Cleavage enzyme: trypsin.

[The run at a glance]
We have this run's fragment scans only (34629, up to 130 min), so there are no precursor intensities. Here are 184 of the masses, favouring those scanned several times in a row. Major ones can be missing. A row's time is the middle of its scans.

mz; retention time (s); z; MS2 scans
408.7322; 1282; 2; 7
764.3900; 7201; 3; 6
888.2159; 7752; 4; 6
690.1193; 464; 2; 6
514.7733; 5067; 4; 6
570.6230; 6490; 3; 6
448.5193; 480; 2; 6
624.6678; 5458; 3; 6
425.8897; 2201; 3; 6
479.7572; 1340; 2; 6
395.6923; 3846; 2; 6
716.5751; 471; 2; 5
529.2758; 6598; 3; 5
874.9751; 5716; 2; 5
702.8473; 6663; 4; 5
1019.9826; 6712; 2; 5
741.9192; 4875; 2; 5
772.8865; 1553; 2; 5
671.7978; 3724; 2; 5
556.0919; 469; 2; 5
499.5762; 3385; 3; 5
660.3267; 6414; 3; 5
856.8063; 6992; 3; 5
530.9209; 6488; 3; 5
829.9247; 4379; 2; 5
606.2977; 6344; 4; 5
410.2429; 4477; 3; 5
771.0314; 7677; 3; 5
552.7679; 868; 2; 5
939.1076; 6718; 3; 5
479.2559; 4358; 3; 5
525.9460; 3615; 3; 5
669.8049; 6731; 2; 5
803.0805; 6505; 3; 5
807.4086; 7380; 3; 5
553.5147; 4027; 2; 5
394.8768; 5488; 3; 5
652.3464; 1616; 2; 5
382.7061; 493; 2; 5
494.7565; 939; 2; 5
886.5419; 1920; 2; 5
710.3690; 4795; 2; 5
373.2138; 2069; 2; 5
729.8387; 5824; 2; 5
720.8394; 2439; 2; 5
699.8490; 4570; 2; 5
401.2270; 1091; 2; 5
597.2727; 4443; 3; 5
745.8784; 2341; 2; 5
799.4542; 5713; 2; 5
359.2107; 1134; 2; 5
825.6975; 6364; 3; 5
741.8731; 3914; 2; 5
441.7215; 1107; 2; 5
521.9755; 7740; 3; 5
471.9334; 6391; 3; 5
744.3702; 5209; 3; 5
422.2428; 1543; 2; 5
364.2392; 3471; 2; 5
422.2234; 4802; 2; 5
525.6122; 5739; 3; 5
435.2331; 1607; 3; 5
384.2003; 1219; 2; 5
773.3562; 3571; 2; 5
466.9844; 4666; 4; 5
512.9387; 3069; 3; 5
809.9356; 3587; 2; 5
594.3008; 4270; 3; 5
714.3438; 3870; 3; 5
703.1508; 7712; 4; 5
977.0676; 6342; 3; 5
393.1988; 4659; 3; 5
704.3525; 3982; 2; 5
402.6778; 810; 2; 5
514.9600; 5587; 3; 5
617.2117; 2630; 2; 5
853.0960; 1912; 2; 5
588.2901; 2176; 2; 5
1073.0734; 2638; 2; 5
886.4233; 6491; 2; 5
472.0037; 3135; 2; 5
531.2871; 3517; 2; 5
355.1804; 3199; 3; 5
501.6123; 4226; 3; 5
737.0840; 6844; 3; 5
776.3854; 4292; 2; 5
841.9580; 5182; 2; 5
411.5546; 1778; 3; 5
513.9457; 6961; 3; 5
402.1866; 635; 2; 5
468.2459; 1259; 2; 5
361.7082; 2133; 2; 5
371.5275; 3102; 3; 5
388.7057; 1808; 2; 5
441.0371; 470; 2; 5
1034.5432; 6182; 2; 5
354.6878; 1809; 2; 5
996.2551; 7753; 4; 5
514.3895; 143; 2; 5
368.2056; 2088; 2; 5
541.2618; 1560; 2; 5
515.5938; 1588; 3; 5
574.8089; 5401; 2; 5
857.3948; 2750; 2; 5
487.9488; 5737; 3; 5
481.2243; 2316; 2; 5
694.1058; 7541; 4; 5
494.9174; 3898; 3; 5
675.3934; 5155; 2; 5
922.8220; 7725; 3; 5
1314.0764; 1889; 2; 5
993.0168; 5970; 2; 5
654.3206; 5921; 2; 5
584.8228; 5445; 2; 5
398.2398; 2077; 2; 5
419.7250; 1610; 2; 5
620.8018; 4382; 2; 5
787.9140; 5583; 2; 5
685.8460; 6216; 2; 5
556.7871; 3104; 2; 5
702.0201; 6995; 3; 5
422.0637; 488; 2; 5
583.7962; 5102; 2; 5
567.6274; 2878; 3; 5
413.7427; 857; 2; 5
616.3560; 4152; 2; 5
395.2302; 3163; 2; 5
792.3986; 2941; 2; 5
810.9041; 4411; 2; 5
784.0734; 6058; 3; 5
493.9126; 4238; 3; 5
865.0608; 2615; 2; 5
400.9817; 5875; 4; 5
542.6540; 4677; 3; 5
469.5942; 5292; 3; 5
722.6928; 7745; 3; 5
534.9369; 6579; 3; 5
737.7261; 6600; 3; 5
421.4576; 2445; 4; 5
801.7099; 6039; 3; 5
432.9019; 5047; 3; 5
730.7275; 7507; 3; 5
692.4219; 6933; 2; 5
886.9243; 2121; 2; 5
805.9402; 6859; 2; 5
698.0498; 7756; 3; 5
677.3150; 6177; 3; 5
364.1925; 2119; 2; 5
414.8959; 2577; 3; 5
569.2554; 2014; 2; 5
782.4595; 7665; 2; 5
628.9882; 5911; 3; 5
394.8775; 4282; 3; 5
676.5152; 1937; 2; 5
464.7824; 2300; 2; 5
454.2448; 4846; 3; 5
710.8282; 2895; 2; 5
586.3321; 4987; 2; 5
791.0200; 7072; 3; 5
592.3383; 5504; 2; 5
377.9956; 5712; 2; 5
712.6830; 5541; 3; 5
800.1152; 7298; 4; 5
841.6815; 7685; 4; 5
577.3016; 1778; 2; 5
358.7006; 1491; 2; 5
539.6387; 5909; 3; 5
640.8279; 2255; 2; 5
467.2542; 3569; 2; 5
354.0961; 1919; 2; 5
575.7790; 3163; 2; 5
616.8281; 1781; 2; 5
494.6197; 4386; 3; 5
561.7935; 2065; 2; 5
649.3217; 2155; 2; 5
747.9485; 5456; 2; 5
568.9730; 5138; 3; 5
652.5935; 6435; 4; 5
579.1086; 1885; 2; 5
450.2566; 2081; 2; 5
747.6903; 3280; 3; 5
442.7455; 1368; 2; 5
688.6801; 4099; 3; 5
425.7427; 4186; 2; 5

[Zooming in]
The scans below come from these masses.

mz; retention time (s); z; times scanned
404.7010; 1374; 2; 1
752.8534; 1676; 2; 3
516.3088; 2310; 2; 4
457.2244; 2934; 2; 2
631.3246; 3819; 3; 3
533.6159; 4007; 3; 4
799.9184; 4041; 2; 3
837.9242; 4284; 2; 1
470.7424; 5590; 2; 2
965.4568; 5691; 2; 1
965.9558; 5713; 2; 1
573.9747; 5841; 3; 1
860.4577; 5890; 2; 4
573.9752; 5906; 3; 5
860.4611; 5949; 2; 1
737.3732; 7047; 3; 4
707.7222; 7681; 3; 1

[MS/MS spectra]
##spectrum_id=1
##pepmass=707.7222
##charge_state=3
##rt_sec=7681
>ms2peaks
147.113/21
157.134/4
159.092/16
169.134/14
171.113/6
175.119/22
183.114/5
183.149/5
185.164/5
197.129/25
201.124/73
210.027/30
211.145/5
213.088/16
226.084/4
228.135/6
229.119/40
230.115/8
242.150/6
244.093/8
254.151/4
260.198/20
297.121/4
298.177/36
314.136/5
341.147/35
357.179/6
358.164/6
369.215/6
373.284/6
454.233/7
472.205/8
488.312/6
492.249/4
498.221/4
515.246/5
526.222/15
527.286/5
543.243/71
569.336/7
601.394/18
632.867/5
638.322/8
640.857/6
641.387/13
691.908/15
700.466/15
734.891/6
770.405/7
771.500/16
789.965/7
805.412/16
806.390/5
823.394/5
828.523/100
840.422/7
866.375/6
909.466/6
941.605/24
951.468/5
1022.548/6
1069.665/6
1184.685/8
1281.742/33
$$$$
Matched peaks:
m/z 147.113: y1 +K
m/z 260.198: y2 +I
m/z 373.284: y3 +L
m/z 488.312: y4 +D
m/z 601.394: y5 +I
m/z 700.466: y6 +V
m/z 771.500: y7 +A
m/z 828.523: y8 +G
m/z 941.605: y9 +L
m/z 1069.665: y10 +Q
m/z 1184.685: y11 +D
m/z 1281.742: y12 +P
m/z 641.387: y12^2+
m/z 691.908: y13^2+ +T
m/z 789.965: y15^2+ +PV
m/z 229.119: b2 +DI
m/z 358.164: b3 +E
m/z 472.205: b4 +N
m/z 543.243: b5 +A
m/z 840.422: b8 +PVT
m/z 632.867: y12-NH3^2+
m/z 526.222: b5-NH3
m/z 823.394: b8-NH3
m/z 201.124: a2
m/z 515.246: a5
m/z 169.134: int(PV-CO)
m/z 171.113: int(LG)
m/z 197.129: int(PV)
m/z 213.088: int(PD)
m/z 226.084: int(EN-H2O)
m/z 228.135: int(GAV)
m/z 242.150: int(QL)
m/z 244.093: int(EN)
m/z 298.177: int(PVT)
m/z 314.136: int(TPD)
m/z 341.147: int(PDQ)
m/z 357.179: int(IEN)
m/z 369.215: int(APVT)
m/z 454.233: int(PDQL)
Ranking:
#1 DIENAPVTPDQLGAVIDLIK, probability 0.99

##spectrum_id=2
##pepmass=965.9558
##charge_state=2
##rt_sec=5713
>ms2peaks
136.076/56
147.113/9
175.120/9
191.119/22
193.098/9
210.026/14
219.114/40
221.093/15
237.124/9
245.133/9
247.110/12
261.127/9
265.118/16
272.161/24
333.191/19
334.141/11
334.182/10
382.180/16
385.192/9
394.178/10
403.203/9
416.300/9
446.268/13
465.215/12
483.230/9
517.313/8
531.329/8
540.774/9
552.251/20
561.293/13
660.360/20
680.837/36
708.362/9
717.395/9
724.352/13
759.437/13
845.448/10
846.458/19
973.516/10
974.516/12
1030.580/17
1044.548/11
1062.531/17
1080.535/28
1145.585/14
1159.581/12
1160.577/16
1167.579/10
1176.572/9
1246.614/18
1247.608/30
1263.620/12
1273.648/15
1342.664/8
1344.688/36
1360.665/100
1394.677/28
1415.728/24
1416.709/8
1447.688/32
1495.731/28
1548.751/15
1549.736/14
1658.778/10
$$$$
Matched peaks:
m/z 147.113: y1 +K
m/z 446.268: y4 +DAL
m/z 561.293: y5 +D
m/z 660.360: y6 +V
m/z 759.437: y7 +V
m/z 846.458: y8 +S
m/z 1062.531: y10 +SE
m/z 1176.572: y11 +N
m/z 1263.620: y12 +S
m/z 1360.665: y13 +P
m/z 680.837: y13^2+
m/z 1447.688: y14 +S
m/z 724.352: y14^2+
m/z 1548.751: y15 +T
m/z 219.114: b2 +AF
m/z 382.180: b3 +Y
m/z 483.230: b4 +T
m/z 1342.664: y13-H2O
m/z 465.215: b4-H2O
m/z 552.251: b5-H2O
m/z 191.119: a2
m/z 237.124: int(YT-CO)
m/z 247.110: int(YT-H2O)
m/z 265.118: int(YT)
m/z 136.076: imm Y
Ranking:
#1 AFYTSPSNSESVVDDALK isolated at M+1, probability 0.99

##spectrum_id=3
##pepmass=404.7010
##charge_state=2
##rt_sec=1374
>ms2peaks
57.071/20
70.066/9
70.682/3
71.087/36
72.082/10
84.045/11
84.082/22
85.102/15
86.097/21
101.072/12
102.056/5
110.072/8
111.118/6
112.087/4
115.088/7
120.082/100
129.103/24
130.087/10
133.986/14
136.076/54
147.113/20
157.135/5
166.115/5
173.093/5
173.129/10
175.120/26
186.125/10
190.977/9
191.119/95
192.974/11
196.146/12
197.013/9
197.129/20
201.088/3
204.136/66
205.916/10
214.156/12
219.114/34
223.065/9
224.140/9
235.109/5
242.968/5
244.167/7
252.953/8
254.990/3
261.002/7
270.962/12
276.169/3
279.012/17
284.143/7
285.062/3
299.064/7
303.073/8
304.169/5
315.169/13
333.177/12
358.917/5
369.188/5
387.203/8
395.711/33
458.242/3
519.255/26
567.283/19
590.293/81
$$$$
Matched peaks:
m/z 175.120: y1 +R
m/z 276.169: y2 +T
m/z 519.255: y4 +DQ
m/z 590.293: y5 +A
m/z 369.188: y6^2+ +F
m/z 219.114: b2 +AF
m/z 387.203: y3-NH3
m/z 191.119: a2
m/z 84.045: imm Q-NH3
m/z 101.072: imm Q
m/z 112.087: imm R-NH3
m/z 120.082: imm F
Ranking:
#1 AFADQTR, probability 0.98

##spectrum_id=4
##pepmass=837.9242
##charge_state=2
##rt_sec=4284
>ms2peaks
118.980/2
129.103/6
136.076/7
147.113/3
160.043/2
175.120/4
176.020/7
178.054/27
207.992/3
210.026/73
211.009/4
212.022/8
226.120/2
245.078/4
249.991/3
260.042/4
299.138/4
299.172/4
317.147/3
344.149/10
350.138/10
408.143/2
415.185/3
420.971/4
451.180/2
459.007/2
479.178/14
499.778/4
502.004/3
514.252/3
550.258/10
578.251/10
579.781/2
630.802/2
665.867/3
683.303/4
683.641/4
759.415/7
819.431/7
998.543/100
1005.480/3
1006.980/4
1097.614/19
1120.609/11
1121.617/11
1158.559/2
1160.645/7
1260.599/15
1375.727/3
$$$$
Matched peaks:
m/z 175.120: y1 +R
m/z 759.415: y8
m/z 998.543: y11 +PAA
m/z 499.778: y11^2+
m/z 1097.614: y12 +V
m/z 350.138: b3 +AYD
m/z 479.178: b4 +E
m/z 578.251: b5 +V
m/z 550.258: a5
m/z 344.149: int(DEV)
m/z 408.143: int(YDE)
m/z 136.076: imm Y
Ranking:
#1 AYDEVVPAAGATNAAVR, probability 0.85

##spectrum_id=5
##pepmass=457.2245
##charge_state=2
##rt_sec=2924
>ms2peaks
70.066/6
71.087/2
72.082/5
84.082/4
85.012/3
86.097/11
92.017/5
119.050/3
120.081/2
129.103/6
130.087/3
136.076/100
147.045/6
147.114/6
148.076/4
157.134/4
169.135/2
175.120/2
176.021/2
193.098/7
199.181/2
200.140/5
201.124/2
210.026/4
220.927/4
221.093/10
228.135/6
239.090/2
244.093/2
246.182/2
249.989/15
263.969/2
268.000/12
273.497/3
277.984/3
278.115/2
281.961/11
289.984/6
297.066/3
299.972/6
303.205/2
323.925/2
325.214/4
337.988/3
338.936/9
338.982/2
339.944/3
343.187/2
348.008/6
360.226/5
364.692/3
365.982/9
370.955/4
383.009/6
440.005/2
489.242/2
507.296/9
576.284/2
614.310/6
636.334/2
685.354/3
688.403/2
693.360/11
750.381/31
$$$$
Matched peaks:
m/z 147.114: y1 +K
m/z 246.182: y2 +V
m/z 303.205: y3 +G
m/z 360.226: y4 +G
m/z 507.296: y5 +F
m/z 636.334: y6 +E
m/z 693.360: y7 +G
m/z 750.381: y8 +G
m/z 221.093: b2 +YG
m/z 278.115: b3 +G
m/z 129.103: y1-H2O
m/z 130.087: y1-NH3
m/z 193.098: a2
m/z 244.093: int(GGE)
m/z 72.082: imm V
m/z 84.082: imm K-NH3
m/z 120.081: imm F
m/z 136.076: imm Y
Ranking:
#1 YGGEFGGVK, probability 0.99

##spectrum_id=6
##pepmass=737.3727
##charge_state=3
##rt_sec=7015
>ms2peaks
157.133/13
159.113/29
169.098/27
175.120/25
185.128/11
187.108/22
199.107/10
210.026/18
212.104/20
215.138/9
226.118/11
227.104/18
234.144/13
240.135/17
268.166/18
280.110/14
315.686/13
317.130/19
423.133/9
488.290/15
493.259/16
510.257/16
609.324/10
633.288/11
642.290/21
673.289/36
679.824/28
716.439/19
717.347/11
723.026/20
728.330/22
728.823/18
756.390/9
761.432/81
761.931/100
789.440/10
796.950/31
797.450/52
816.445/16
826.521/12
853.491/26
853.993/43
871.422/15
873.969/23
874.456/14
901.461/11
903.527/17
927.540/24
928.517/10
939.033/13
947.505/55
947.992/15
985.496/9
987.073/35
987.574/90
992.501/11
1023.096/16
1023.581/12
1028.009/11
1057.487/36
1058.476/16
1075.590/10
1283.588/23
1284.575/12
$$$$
Matched peaks:
m/z 234.144: y2 +SK
m/z 510.257: y4 +FE
m/z 609.324: y5 +V
m/z 756.390: y6 +F
m/z 871.422: y7 +D
m/z 1057.487: y9 +GE
m/z 1283.588: y11 +PE
m/z 642.290: y11^2+
m/z 716.439: b6
m/z 927.540: b8 +PN
m/z 633.288: y11-H2O^2+
Ranking:
#1 VKIVFEPNPEGEDFVFESK, probability 0.45
#2 VKLVFEPNPEGEDFVFESK, probability 0.45
Leucine and isoleucine cannot be told apart here.

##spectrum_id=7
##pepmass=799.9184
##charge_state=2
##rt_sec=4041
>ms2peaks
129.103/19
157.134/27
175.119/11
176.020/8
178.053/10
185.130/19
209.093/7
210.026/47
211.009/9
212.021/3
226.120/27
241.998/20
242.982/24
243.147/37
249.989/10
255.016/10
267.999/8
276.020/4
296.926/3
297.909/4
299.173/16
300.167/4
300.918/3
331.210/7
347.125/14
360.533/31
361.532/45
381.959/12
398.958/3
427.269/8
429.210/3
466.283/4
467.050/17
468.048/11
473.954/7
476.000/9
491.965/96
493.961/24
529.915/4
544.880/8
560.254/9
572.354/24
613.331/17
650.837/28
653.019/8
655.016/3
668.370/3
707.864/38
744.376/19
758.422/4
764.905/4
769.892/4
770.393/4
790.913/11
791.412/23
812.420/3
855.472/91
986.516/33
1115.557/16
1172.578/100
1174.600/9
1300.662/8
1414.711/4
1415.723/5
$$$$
Matched peaks:
m/z 175.119: y1 +R
m/z 331.210: y3 +GV
m/z 572.354: y5 +QL
m/z 758.422: y7 +AD
m/z 855.472: y8 +P
m/z 986.516: y9 +M
m/z 1115.557: y10 +E
m/z 1172.578: y11 +G
m/z 1300.662: y12 +K
m/z 650.837: y12^2+
m/z 1414.711: y13 +N
m/z 707.864: y13^2+
m/z 185.130: b2 +AI
m/z 299.173: b3 +N
m/z 427.269: b4 +K
m/z 613.331: b6 +GE
m/z 744.376: b7 +M
m/z 466.283: b5-H2O
m/z 157.134: a2
m/z 790.913: precursor-H2O^2+
m/z 791.412: precursor-NH3^2+
m/z 243.147: int(NK)
m/z 300.167: int(NKG)
m/z 429.210: int(NKGE)
m/z 1415.723: y13 13C
Ranking:
#1 AINKGEMPADQLGVR, probability 0.99

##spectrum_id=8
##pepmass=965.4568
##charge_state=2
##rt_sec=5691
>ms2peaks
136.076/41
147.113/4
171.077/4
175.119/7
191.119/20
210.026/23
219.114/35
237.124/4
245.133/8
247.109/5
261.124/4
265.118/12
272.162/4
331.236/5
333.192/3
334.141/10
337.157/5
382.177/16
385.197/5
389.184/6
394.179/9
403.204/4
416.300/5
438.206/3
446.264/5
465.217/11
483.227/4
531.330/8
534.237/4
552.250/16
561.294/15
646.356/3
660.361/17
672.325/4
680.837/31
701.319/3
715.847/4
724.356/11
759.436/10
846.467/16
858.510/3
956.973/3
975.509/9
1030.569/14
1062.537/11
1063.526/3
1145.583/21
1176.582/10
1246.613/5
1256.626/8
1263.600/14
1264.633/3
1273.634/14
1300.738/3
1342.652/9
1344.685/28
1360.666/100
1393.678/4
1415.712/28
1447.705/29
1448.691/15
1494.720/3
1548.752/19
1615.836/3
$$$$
Matched peaks:
m/z 147.113: y1 +K
m/z 331.236: y3 +AL
m/z 446.264: y4 +D
m/z 561.294: y5 +D
m/z 660.361: y6 +V
m/z 759.436: y7 +V
m/z 846.467: y8 +S
m/z 975.509: y9 +E
m/z 1062.537: y10 +S
m/z 1176.582: y11 +N
m/z 1263.600: y12 +S
m/z 1360.666: y13 +P
m/z 680.837: y13^2+
m/z 1447.705: y14 +S
m/z 724.356: y14^2+
m/z 1548.752: y15 +T
m/z 219.114: b2 +AF
m/z 382.177: b3 +Y
m/z 483.227: b4 +T
m/z 1342.652: y13-H2O
m/z 672.325: y13-NH3^2+
m/z 715.847: y14-NH3^2+
m/z 465.217: b4-H2O
m/z 552.250: b5-H2O
m/z 191.119: a2
m/z 237.124: int(YT-CO)
m/z 247.109: int(YT-H2O)
m/z 265.118: int(YT)
m/z 136.076: imm Y
Ranking:
#1 AFYTSPSNSESVVDDALK, probability 0.99
Probable co-eluting peptide: LMASLAAQDGDVIDDKLR (2+), giving y1 175.119, b2 245.133, b4 403.204, y3 416.300, y4 531.330, y5 646.356, y7 858.510, y10 1145.583, y12 1344.685, y15 1615.836

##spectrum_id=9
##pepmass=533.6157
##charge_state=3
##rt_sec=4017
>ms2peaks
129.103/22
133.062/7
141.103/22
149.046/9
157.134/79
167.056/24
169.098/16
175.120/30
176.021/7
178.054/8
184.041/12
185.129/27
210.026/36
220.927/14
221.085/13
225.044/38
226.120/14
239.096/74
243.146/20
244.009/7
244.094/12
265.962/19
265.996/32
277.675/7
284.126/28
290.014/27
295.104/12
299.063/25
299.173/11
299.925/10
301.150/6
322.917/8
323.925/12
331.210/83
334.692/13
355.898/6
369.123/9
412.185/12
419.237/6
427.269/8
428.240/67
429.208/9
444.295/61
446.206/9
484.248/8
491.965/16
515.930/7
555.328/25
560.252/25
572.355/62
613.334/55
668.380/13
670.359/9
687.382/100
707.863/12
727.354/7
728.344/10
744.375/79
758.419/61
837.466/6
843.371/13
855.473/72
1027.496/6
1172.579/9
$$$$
Same neutral mass as scan 7, in a different charge state and at about the same time. The peaks in common include scan 7's b7, y1, y3, y5, y7, y8, y11 and y13^2+.
Matched peaks:
m/z 175.120: y1 +R
m/z 331.210: y3 +GV
m/z 444.295: y4 +L
m/z 572.355: y5 +Q
m/z 687.382: y6 +D
m/z 758.419: y7 +A
m/z 855.473: y8 +P
m/z 428.240: y8^2+
m/z 1172.579: y11 +GEM
m/z 707.863: y13^2+ +NK
m/z 185.129: b2 +AI
m/z 299.173: b3 +N
m/z 427.269: b4 +K
m/z 613.334: b6 +GE
m/z 744.375: b7 +M
m/z 1027.496: b10 +PAD
m/z 555.328: y5-NH3
m/z 670.359: y6-NH3
m/z 837.466: y8-H2O
m/z 419.237: y8-H2O^2+
m/z 727.354: b7-NH3
m/z 157.134: a2
m/z 141.103: int(PA-CO)
m/z 169.098: int(PA)
m/z 243.146: int(NK)
m/z 244.094: int(DQ)
m/z 284.126: int(PAD)
m/z 412.185: int(PADQ)
m/z 446.206: int(KGEM)
Ranking:
#1 AINKGEMPADQLGVR, probability 0.99

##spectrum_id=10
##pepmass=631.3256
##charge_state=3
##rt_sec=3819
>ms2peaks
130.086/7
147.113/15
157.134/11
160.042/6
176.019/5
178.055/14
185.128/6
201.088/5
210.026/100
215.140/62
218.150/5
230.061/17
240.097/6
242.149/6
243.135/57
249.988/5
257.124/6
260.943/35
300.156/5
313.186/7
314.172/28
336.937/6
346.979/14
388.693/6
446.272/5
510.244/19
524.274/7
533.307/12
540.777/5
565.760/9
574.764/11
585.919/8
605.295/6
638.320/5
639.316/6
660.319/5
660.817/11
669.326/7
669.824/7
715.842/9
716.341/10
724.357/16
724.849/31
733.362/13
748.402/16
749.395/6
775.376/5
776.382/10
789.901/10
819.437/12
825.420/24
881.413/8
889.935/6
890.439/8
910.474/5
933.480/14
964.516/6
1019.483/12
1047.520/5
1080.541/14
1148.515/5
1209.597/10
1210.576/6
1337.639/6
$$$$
Matched peaks:
m/z 147.113: y1 +K
m/z 446.272: y4 +GNK
m/z 533.307: y5 +S
m/z 748.402: y7 +SQ
m/z 819.437: y8 +A
m/z 933.480: y9 +N
m/z 1080.541: y10 +F
m/z 540.777: y10^2+
m/z 1209.597: y11 +E
m/z 605.295: y11^2+
m/z 1337.639: y12 +Q
m/z 669.326: y12^2+
m/z 733.362: y13^2+ +Q
m/z 789.901: y14^2+ +I
m/z 825.420: y15^2+ +A
m/z 889.935: y16^2+ +E
m/z 243.135: b2 +LE
m/z 314.172: b3 +A
m/z 130.086: y1-NH3
m/z 660.319: y12-H2O^2+
m/z 660.817: y12-NH3^2+
m/z 724.357: y13-H2O^2+
m/z 724.849: y13-NH3^2+
m/z 881.413: y16-NH3^2+
m/z 215.140: a2
m/z 157.134: int(AI-CO)
m/z 185.128: int(AI)
m/z 201.088: int(EA)
m/z 242.149: int(IQ)
m/z 257.124: int(QQ)
m/z 313.186: int(AIQ)
m/z 669.824: y12^2+ 13C
m/z 890.439: y16^2+ 13C
Ranking:
#1 LEAIQQEFNASQSGNKK, probability 0.90

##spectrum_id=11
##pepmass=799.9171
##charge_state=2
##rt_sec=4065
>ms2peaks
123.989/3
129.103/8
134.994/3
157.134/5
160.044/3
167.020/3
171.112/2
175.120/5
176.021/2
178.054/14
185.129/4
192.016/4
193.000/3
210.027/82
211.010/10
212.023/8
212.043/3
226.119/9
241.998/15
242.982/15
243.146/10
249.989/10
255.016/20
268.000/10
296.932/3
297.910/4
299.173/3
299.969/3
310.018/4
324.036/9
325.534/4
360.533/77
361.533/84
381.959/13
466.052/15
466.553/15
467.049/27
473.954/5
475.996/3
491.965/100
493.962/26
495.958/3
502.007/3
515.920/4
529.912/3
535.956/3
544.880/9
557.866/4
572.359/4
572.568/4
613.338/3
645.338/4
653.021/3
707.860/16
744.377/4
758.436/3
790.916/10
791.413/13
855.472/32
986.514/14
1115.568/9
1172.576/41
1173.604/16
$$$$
The same precursor as scan 7 and at about the same time. Shared peaks include that scan's b7, y1, y5, y8, y9, y10, y11 and y13^2+.
Matched peaks:
m/z 175.120: y1 +R
m/z 572.359: y5
m/z 855.472: y8 +PAD
m/z 986.514: y9 +M
m/z 1115.568: y10 +E
m/z 1172.576: y11 +G
m/z 707.860: y13^2+ +NK
m/z 185.129: b2 +AI
m/z 299.173: b3 +N
m/z 613.338: b6 +KGE
m/z 744.377: b7 +M
m/z 157.134: a2
m/z 790.916: precursor-H2O^2+
m/z 791.413: precursor-NH3^2+
Ranking:
#1 AINKGEMPADQLGVR, probability 0.99

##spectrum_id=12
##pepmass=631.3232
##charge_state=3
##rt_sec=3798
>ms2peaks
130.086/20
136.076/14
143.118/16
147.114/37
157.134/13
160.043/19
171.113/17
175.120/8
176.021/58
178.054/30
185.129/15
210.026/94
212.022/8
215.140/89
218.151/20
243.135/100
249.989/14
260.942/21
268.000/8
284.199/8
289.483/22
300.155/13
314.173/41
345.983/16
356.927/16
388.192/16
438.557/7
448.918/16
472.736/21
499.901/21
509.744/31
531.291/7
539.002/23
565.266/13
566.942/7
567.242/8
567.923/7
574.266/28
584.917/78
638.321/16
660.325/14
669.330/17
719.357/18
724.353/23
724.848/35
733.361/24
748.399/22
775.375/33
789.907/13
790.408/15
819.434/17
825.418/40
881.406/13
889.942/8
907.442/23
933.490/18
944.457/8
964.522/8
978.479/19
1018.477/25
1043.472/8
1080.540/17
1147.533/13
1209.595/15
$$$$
The same precursor as scan 10 and at about the same time. Shared peaks include that scan's y9, y10, y11, y12^2+, y13^2+, y14^2+, y15^2+ and y16^2+.
Matched peaks:
m/z 147.114: y1 +K
m/z 748.399: y7
m/z 819.434: y8 +A
m/z 933.490: y9 +N
m/z 1080.540: y10 +F
m/z 1209.595: y11 +E
m/z 669.330: y12^2+ +Q
m/z 733.361: y13^2+ +Q
m/z 789.907: y14^2+ +I
m/z 825.418: y15^2+ +A
m/z 889.942: y16^2+ +E
m/z 243.135: b2 +LE
m/z 314.173: b3 +A
m/z 130.086: y1-NH3
m/z 660.325: y12-H2O^2+
m/z 724.353: y13-H2O^2+
m/z 724.848: y13-NH3^2+
m/z 215.140: a2
m/z 790.408: y14^2+ 13C
Ranking:
#1 LEAIQQEFNASQSGNKK, probability 0.99

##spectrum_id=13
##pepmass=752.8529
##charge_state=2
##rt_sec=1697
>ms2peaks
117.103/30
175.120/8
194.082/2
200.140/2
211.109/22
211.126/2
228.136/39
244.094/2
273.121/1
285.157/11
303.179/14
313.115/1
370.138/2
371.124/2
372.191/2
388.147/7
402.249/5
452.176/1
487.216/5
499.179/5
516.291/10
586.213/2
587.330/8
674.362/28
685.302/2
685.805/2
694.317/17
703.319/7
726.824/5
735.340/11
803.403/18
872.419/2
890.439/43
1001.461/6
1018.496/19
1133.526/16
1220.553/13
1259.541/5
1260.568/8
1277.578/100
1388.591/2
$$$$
Matched peaks:
m/z 175.120: y1 +R
m/z 303.179: y2 +Q
m/z 402.249: y3 +V
m/z 516.291: y4 +N
m/z 587.330: y5 +A
m/z 674.362: y6 +S
m/z 803.403: y7 +E
m/z 890.439: y8 +S
m/z 1018.496: y9 +Q
m/z 1133.526: y10 +D
m/z 1220.553: y11 +S
m/z 1277.578: y12 +G
m/z 703.319: y13^2+ +Q
m/z 228.136: b2 +VQ
m/z 285.157: b3 +G
m/z 372.191: b4 +S
m/z 487.216: b5 +D
m/z 872.419: y8-H2O
m/z 694.317: y13-H2O^2+
m/z 211.109: b2-NH3
m/z 200.140: a2
m/z 244.094: int(DQ)
m/z 273.121: int(QGS)
m/z 388.147: int(QGSD)
Ranking:
#1 VQGSDQSESANVQR, probability 0.99

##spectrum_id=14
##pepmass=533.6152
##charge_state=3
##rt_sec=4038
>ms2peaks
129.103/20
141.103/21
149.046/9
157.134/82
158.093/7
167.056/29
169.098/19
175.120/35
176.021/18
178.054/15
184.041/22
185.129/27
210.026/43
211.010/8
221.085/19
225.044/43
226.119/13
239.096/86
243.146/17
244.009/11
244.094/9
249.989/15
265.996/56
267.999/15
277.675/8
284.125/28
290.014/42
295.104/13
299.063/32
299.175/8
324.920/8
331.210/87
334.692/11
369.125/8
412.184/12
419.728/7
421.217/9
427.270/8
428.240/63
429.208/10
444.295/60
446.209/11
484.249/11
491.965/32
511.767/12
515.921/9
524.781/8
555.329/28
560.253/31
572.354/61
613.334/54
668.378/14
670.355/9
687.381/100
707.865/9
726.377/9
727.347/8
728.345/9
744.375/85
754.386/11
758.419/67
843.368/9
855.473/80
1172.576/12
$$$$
The same precursor as scan 9 and at about the same time. The peaks in common include that scan's y4, y5, y6, y7, y8, y8^2+, y11 and y13^2+.
Matched peaks:
m/z 175.120: y1 +R
m/z 331.210: y3 +GV
m/z 444.295: y4 +L
m/z 572.354: y5 +Q
m/z 687.381: y6 +D
m/z 758.419: y7 +A
m/z 855.473: y8 +P
m/z 428.240: y8^2+
m/z 1172.576: y11 +GEM
m/z 707.865: y13^2+ +NK
m/z 185.129: b2 +AI
m/z 299.175: b3 +N
m/z 427.270: b4 +K
m/z 613.334: b6 +GE
m/z 744.375: b7 +M
m/z 421.217: b8^2+ +P
m/z 158.093: y1-NH3
m/z 555.329: y5-NH3
m/z 670.355: y6-NH3
m/z 419.728: y8-NH3^2+
m/z 727.347: b7-NH3
m/z 157.134: a2
m/z 141.103: int(PA-CO)
m/z 169.098: int(PA)
m/z 243.146: int(NK)
m/z 244.094: int(DQ)
m/z 284.125: int(PAD)
m/z 412.184: int(PADQ)
m/z 429.208: int(NKGE)
m/z 446.209: int(KGEM)
Ranking:
#1 AINKGEMPADQLGVR, probability 0.99

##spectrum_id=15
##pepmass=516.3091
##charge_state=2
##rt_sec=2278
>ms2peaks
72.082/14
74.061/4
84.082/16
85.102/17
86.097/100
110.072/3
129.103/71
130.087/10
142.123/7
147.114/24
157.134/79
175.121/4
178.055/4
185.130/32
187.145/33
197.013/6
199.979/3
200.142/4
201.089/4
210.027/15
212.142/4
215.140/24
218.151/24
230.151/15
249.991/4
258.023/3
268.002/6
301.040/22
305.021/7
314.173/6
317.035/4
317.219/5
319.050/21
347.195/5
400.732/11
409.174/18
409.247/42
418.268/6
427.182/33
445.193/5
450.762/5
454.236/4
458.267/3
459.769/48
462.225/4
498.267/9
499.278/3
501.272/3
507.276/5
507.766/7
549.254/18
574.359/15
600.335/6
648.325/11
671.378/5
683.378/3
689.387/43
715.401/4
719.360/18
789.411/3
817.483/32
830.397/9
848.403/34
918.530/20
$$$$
Matched peaks:
m/z 147.114: y1 +K
m/z 218.151: y2 +A
m/z 317.219: y3 +V
m/z 418.268: y4 +T
m/z 574.359: y6 +GV
m/z 689.387: y7 +D
m/z 817.483: y8 +K
m/z 409.247: y8^2+
m/z 918.530: y9 +T
m/z 459.769: y9^2+
m/z 215.140: b2 +IT
m/z 458.267: b4 +KD
m/z 715.401: b7 +GVT
m/z 129.103: y1-H2O
m/z 130.087: y1-NH3
m/z 200.142: y2-H2O
m/z 671.378: y7-H2O
m/z 400.732: y8-NH3^2+
m/z 450.762: y9-H2O^2+
m/z 187.145: a2
m/z 212.142: int(TK-H2O)
m/z 230.151: int(TK)
m/z 72.082: imm V
m/z 74.061: imm T
m/z 84.082: imm K-NH3
m/z 86.097: imm L/I
Ranking:
#1 ITKDGVTVAK, probability 0.99

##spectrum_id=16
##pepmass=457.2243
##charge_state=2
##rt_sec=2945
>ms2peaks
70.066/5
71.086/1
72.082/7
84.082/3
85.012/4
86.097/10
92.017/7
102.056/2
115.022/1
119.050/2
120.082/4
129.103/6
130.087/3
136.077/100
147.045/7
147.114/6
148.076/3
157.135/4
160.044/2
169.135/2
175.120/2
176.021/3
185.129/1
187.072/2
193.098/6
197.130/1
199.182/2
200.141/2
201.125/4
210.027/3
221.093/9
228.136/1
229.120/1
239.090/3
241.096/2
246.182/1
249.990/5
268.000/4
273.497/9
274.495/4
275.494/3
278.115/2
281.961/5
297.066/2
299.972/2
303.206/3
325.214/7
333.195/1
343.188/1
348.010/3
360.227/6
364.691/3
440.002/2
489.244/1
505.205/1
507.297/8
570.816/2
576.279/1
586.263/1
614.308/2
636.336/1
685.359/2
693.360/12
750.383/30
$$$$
Same precursor as scan 5 and at about the same time. The peaks in common include scan 5's y1, y2, y3, y4, y5, y6, y7 and y8.
Matched peaks:
m/z 147.114: y1 +K
m/z 246.182: y2 +V
m/z 303.206: y3 +G
m/z 360.227: y4 +G
m/z 507.297: y5 +F
m/z 636.336: y6 +E
m/z 693.360: y7 +G
m/z 750.383: y8 +G
m/z 221.093: b2 +YG
m/z 278.115: b3 +G
m/z 129.103: y1-H2O
m/z 130.087: y1-NH3
m/z 193.098: a2
m/z 187.072: int(GE)
m/z 72.082: imm V
m/z 84.082: imm K-NH3
m/z 102.056: imm E
m/z 120.082: imm F
m/z 136.077: imm Y
Ranking:
#1 YGGEFGGVK, probability 0.99

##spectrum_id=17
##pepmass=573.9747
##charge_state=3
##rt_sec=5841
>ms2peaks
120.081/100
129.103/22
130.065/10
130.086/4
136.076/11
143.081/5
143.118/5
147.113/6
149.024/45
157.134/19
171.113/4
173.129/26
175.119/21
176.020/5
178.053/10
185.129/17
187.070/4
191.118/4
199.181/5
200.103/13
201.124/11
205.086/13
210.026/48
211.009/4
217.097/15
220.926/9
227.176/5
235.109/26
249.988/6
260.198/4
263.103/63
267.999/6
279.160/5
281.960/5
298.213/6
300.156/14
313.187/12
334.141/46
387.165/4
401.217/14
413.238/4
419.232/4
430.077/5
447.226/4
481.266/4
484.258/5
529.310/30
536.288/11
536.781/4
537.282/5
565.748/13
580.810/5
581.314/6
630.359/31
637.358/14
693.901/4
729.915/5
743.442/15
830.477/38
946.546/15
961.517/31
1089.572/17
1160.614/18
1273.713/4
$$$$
Matched peaks:
m/z 147.113: y1 +K
m/z 529.310: y4 +PER
m/z 630.359: y5 +T
m/z 743.442: y6 +I
m/z 830.477: y7 +S
m/z 961.517: y8 +M
m/z 481.266: y8^2+
m/z 1089.572: y9 +Q
m/z 1160.614: y10 +A
m/z 580.810: y10^2+
m/z 637.358: y11^2+ +I
m/z 693.901: y12^2+ +I
m/z 263.103: b2 +FD
m/z 334.141: b3 +A
m/z 447.226: b4 +I
m/z 129.103: y1-H2O
m/z 130.086: y1-NH3
m/z 536.288: y9-H2O^2+
m/z 536.781: y9-NH3^2+
m/z 235.109: a2
m/z 419.232: a4
m/z 157.134: int(AI-CO)
m/z 173.129: int(SI-CO)
m/z 185.129: int(AI)
m/z 187.070: int(DA)
m/z 199.181: int(II-CO)
m/z 200.103: int(AQ)
m/z 201.124: int(SI)
m/z 227.176: int(II)
m/z 298.213: int(AII)
m/z 300.156: int(DAI)
m/z 313.187: int(IAQ)
m/z 413.238: int(DAII)
m/z 120.081: imm F
m/z 537.282: y9-NH3^2+ 13C
m/z 581.314: y10^2+ 13C
Ranking:
#1 FDAIIAQMSITPERK, probability 0.99

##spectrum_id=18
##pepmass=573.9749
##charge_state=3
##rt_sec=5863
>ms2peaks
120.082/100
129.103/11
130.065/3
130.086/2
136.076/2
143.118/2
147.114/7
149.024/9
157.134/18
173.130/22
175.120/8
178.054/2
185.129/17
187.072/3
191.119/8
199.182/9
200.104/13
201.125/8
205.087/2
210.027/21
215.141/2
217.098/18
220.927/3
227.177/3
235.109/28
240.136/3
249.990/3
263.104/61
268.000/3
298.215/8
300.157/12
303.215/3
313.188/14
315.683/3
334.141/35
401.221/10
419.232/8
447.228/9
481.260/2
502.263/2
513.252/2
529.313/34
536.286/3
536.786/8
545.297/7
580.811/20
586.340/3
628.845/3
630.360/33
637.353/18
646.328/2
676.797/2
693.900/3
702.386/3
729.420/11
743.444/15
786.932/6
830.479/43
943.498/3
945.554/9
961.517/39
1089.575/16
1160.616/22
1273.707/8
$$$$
The same precursor as scan 17 and at about the same time. Recurring here: that scan's y7, y8, y8^2+, y9, y10, y10^2+, y11^2+ and y12^2+.
Matched peaks:
m/z 147.114: y1 +K
m/z 303.215: y2 +R
m/z 529.313: y4 +PE
m/z 630.360: y5 +T
m/z 315.683: y5^2+
m/z 743.444: y6 +I
m/z 830.479: y7 +S
m/z 961.517: y8 +M
m/z 481.260: y8^2+
m/z 1089.575: y9 +Q
m/z 545.297: y9^2+
m/z 1160.616: y10 +A
m/z 580.811: y10^2+
m/z 1273.707: y11 +I
m/z 637.353: y11^2+
m/z 693.900: y12^2+ +I
m/z 729.420: y13^2+ +A
m/z 786.932: y14^2+ +D
m/z 263.104: b2 +FD
m/z 334.141: b3 +A
m/z 447.228: b4 +I
m/z 129.103: y1-H2O
m/z 130.086: y1-NH3
m/z 943.498: y8-H2O
m/z 536.286: y9-H2O^2+
m/z 536.786: y9-NH3^2+
m/z 628.845: y11-NH3^2+
m/z 235.109: a2
m/z 419.232: a4
m/z 157.134: int(AI-CO)
m/z 173.130: int(SI-CO)
m/z 185.129: int(AI)
m/z 187.072: int(DA)
m/z 199.182: int(II-CO)
m/z 200.104: int(AQ)
m/z 201.125: int(SI)
m/z 215.141: int(IT)
m/z 227.177: int(II)
m/z 298.215: int(AII)
m/z 300.157: int(DAI)
m/z 313.188: int(IAQ)
m/z 120.082: imm F
Ranking:
#1 FDAIIAQMSITPERK, probability 0.99

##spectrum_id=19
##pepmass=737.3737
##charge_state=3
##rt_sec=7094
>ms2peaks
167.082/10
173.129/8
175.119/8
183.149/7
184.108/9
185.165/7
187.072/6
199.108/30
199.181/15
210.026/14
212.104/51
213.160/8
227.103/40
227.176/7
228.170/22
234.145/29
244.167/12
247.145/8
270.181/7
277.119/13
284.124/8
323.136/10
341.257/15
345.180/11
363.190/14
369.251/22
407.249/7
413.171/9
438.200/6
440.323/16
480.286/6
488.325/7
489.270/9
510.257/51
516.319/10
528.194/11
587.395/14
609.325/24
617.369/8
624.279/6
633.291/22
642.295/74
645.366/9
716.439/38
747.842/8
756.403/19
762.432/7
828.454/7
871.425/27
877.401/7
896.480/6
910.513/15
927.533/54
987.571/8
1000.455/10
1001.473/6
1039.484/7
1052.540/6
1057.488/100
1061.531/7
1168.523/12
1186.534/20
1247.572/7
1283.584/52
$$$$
Matched peaks:
m/z 234.145: y2 +SK
m/z 363.190: y3 +E
m/z 510.257: y4 +F
m/z 609.325: y5 +V
m/z 756.403: y6 +F
m/z 871.425: y7 +D
m/z 1000.455: y8 +E
m/z 1057.488: y9 +G
m/z 1186.534: y10 +E
m/z 1283.584: y11 +P
m/z 642.295: y11^2+
m/z 747.842: y13^2+ +PN
m/z 228.170: b2 +VK
m/z 341.257: b3 +I
m/z 440.323: b4 +V
m/z 587.395: b5 +F
m/z 716.439: b6 +E
m/z 407.249: b7^2+ +P
m/z 927.533: b8 +N
m/z 345.180: y3-H2O
m/z 1039.484: y9-H2O
m/z 1168.523: y10-H2O
m/z 633.291: y11-H2O^2+
m/z 910.513: b8-NH3
m/z 184.108: int(PN-CO)
m/z 185.165: int(IV-CO)
m/z 187.072: int(EG)
m/z 199.108: int(EP-CO)
m/z 212.104: int(PN)
m/z 213.160: int(IV)
m/z 227.103: int(EP)
m/z 247.145: int(VF)
m/z 277.119: int(FE)
m/z 284.124: int(PEG)
m/z 413.171: int(PEGE)
m/z 438.200: int(EPNP)
m/z 488.325: int(KIVF)
m/z 489.270: int(IVFE)
m/z 528.194: int(PEGED)
Ranking:
#1 VKIVFEPNPEGEDFVFESK, probability 0.50
#2 VKLVFEPNPEGEDFVFESK, probability 0.50
Leucine and isoleucine cannot be told apart here.

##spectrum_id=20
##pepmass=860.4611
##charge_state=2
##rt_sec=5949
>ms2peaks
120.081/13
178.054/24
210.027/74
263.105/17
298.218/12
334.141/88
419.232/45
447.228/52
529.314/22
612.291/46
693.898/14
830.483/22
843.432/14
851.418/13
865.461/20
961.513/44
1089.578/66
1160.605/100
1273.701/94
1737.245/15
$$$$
Same neutral mass as scan 18, in a different charge state. Shared peaks include that scan's b4, y4, y7, y8, y9, y10, y11 and y12^2+.
Matched peaks:
m/z 529.314: y4
m/z 830.483: y7 +SIT
m/z 961.513: y8 +M
m/z 1089.578: y9 +Q
m/z 1160.605: y10 +A
m/z 1273.701: y11 +I
m/z 693.898: y12^2+ +I
m/z 263.105: b2 +FD
m/z 334.141: b3 +A
m/z 447.228: b4 +I
m/z 419.232: a4
m/z 120.081: imm F
Ranking:
#1 FDAIIAQMSITPERK, probability 0.99

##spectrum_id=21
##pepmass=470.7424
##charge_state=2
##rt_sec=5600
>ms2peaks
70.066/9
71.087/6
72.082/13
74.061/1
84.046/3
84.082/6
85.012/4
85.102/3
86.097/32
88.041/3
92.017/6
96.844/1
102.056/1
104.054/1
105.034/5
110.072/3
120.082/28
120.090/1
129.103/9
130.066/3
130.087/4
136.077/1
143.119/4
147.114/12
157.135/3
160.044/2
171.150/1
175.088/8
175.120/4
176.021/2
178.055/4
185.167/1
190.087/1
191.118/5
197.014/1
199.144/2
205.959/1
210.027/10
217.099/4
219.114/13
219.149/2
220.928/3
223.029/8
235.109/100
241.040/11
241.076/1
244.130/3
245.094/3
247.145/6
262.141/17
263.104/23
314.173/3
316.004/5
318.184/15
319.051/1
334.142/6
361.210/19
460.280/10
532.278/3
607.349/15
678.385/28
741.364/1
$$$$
Matched peaks:
m/z 147.114: y1 +K
m/z 262.141: y2 +D
m/z 361.210: y3 +V
m/z 460.280: y4 +V
m/z 607.349: y5 +F
m/z 678.385: y6 +A
m/z 263.104: b2 +DF
m/z 334.142: b3 +A
m/z 129.103: y1-H2O
m/z 130.087: y1-NH3
m/z 244.130: y2-H2O
m/z 245.094: b2-H2O
m/z 88.041: a1
m/z 235.109: a2
m/z 171.150: int(VV-CO)
m/z 191.118: int(FA-CO)
m/z 199.144: int(VV)
m/z 219.114: int(FA)
m/z 219.149: int(FV-CO)
m/z 247.145: int(FV)
m/z 314.173: int(VVD)
m/z 318.184: int(AFV)
m/z 72.082: imm V
m/z 84.082: imm K-NH3
m/z 120.082: imm F
Ranking:
#1 DFAFVVDK, probability 0.99

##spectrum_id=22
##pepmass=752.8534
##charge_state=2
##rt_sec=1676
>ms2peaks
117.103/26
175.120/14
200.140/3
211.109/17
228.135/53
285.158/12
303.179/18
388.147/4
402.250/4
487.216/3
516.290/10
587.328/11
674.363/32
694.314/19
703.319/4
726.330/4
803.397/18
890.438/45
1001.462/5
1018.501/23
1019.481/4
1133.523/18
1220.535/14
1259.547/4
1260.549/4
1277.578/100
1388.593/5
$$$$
The same precursor as scan 13 and at about the same time. Shared peaks include scan 13's y5, y6, y7, y8, y9, y10, y12 and y13^2+.
Matched peaks:
m/z 175.120: y1 +R
m/z 303.179: y2 +Q
m/z 402.250: y3 +V
m/z 516.290: y4 +N
m/z 587.328: y5 +A
m/z 674.363: y6 +S
m/z 803.397: y7 +E
m/z 890.438: y8 +S
m/z 1018.501: y9 +Q
m/z 1133.523: y10 +D
m/z 1277.578: y12 +GS
m/z 703.319: y13^2+ +Q
m/z 228.135: b2 +VQ
m/z 285.158: b3 +G
m/z 487.216: b5 +SD
m/z 1001.462: y9-NH3
m/z 1260.549: y12-NH3
m/z 1388.593: y13-NH3
m/z 694.314: y13-H2O^2+
m/z 211.109: b2-NH3
m/z 200.140: a2
m/z 388.147: int(QGSD)
Ranking:
#1 VQGSDQSESANVQR, probability 0.99

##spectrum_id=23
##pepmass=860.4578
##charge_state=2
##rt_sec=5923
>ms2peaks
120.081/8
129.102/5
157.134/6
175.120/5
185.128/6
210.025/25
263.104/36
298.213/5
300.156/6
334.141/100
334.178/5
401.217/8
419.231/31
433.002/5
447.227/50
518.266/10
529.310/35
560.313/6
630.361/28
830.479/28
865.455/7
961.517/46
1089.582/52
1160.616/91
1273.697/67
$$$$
The same neutral mass as scan 17, at another charge. The peaks in common include that scan's b3, b4, y4, y5, y7, y8, y9 and y10.
Matched peaks:
m/z 529.310: y4
m/z 630.361: y5 +T
m/z 830.479: y7 +SI
m/z 961.517: y8 +M
m/z 1089.582: y9 +Q
m/z 1160.616: y10 +A
m/z 1273.697: y11 +I
m/z 263.104: b2 +FD
m/z 334.141: b3 +A
m/z 447.227: b4 +I
m/z 560.313: b5 +I
m/z 129.102: y1-H2O
m/z 419.231: a4
m/z 157.134: int(AI-CO)
m/z 185.128: int(AI)
m/z 298.213: int(AII)
m/z 300.156: int(DAI)
m/z 120.081: imm F
Ranking:
#1 FDAIIAQMSITPERK, probability 0.99

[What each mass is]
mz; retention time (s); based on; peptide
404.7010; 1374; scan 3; AFADQTR
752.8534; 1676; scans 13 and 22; VQGSDQSESANVQR
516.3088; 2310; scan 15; ITKDGVTVAK
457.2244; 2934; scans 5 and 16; YGGEFGGVK
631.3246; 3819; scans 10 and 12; LEAIQQEFNASQSGNKK
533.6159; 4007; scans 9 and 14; AINKGEMPADQLGVR
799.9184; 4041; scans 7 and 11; AINKGEMPADQLGVR
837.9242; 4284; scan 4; AYDEVVPAAGATNAAVR
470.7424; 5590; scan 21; DFAFVVDK
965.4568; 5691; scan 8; AFYTSPSNSESVVDDALK
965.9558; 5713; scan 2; AFYTSPSNSESVVDDALK isolated at M+1
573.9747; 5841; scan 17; FDAIIAQMSITPERK
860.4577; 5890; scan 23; FDAIIAQMSITPERK
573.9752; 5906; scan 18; FDAIIAQMSITPERK
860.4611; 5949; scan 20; FDAIIAQMSITPERK
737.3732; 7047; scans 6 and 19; VKIVFEPNPEGEDFVFESK (I or L uncertain)
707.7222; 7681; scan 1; DIENAPVTPDQLGAVIDLIK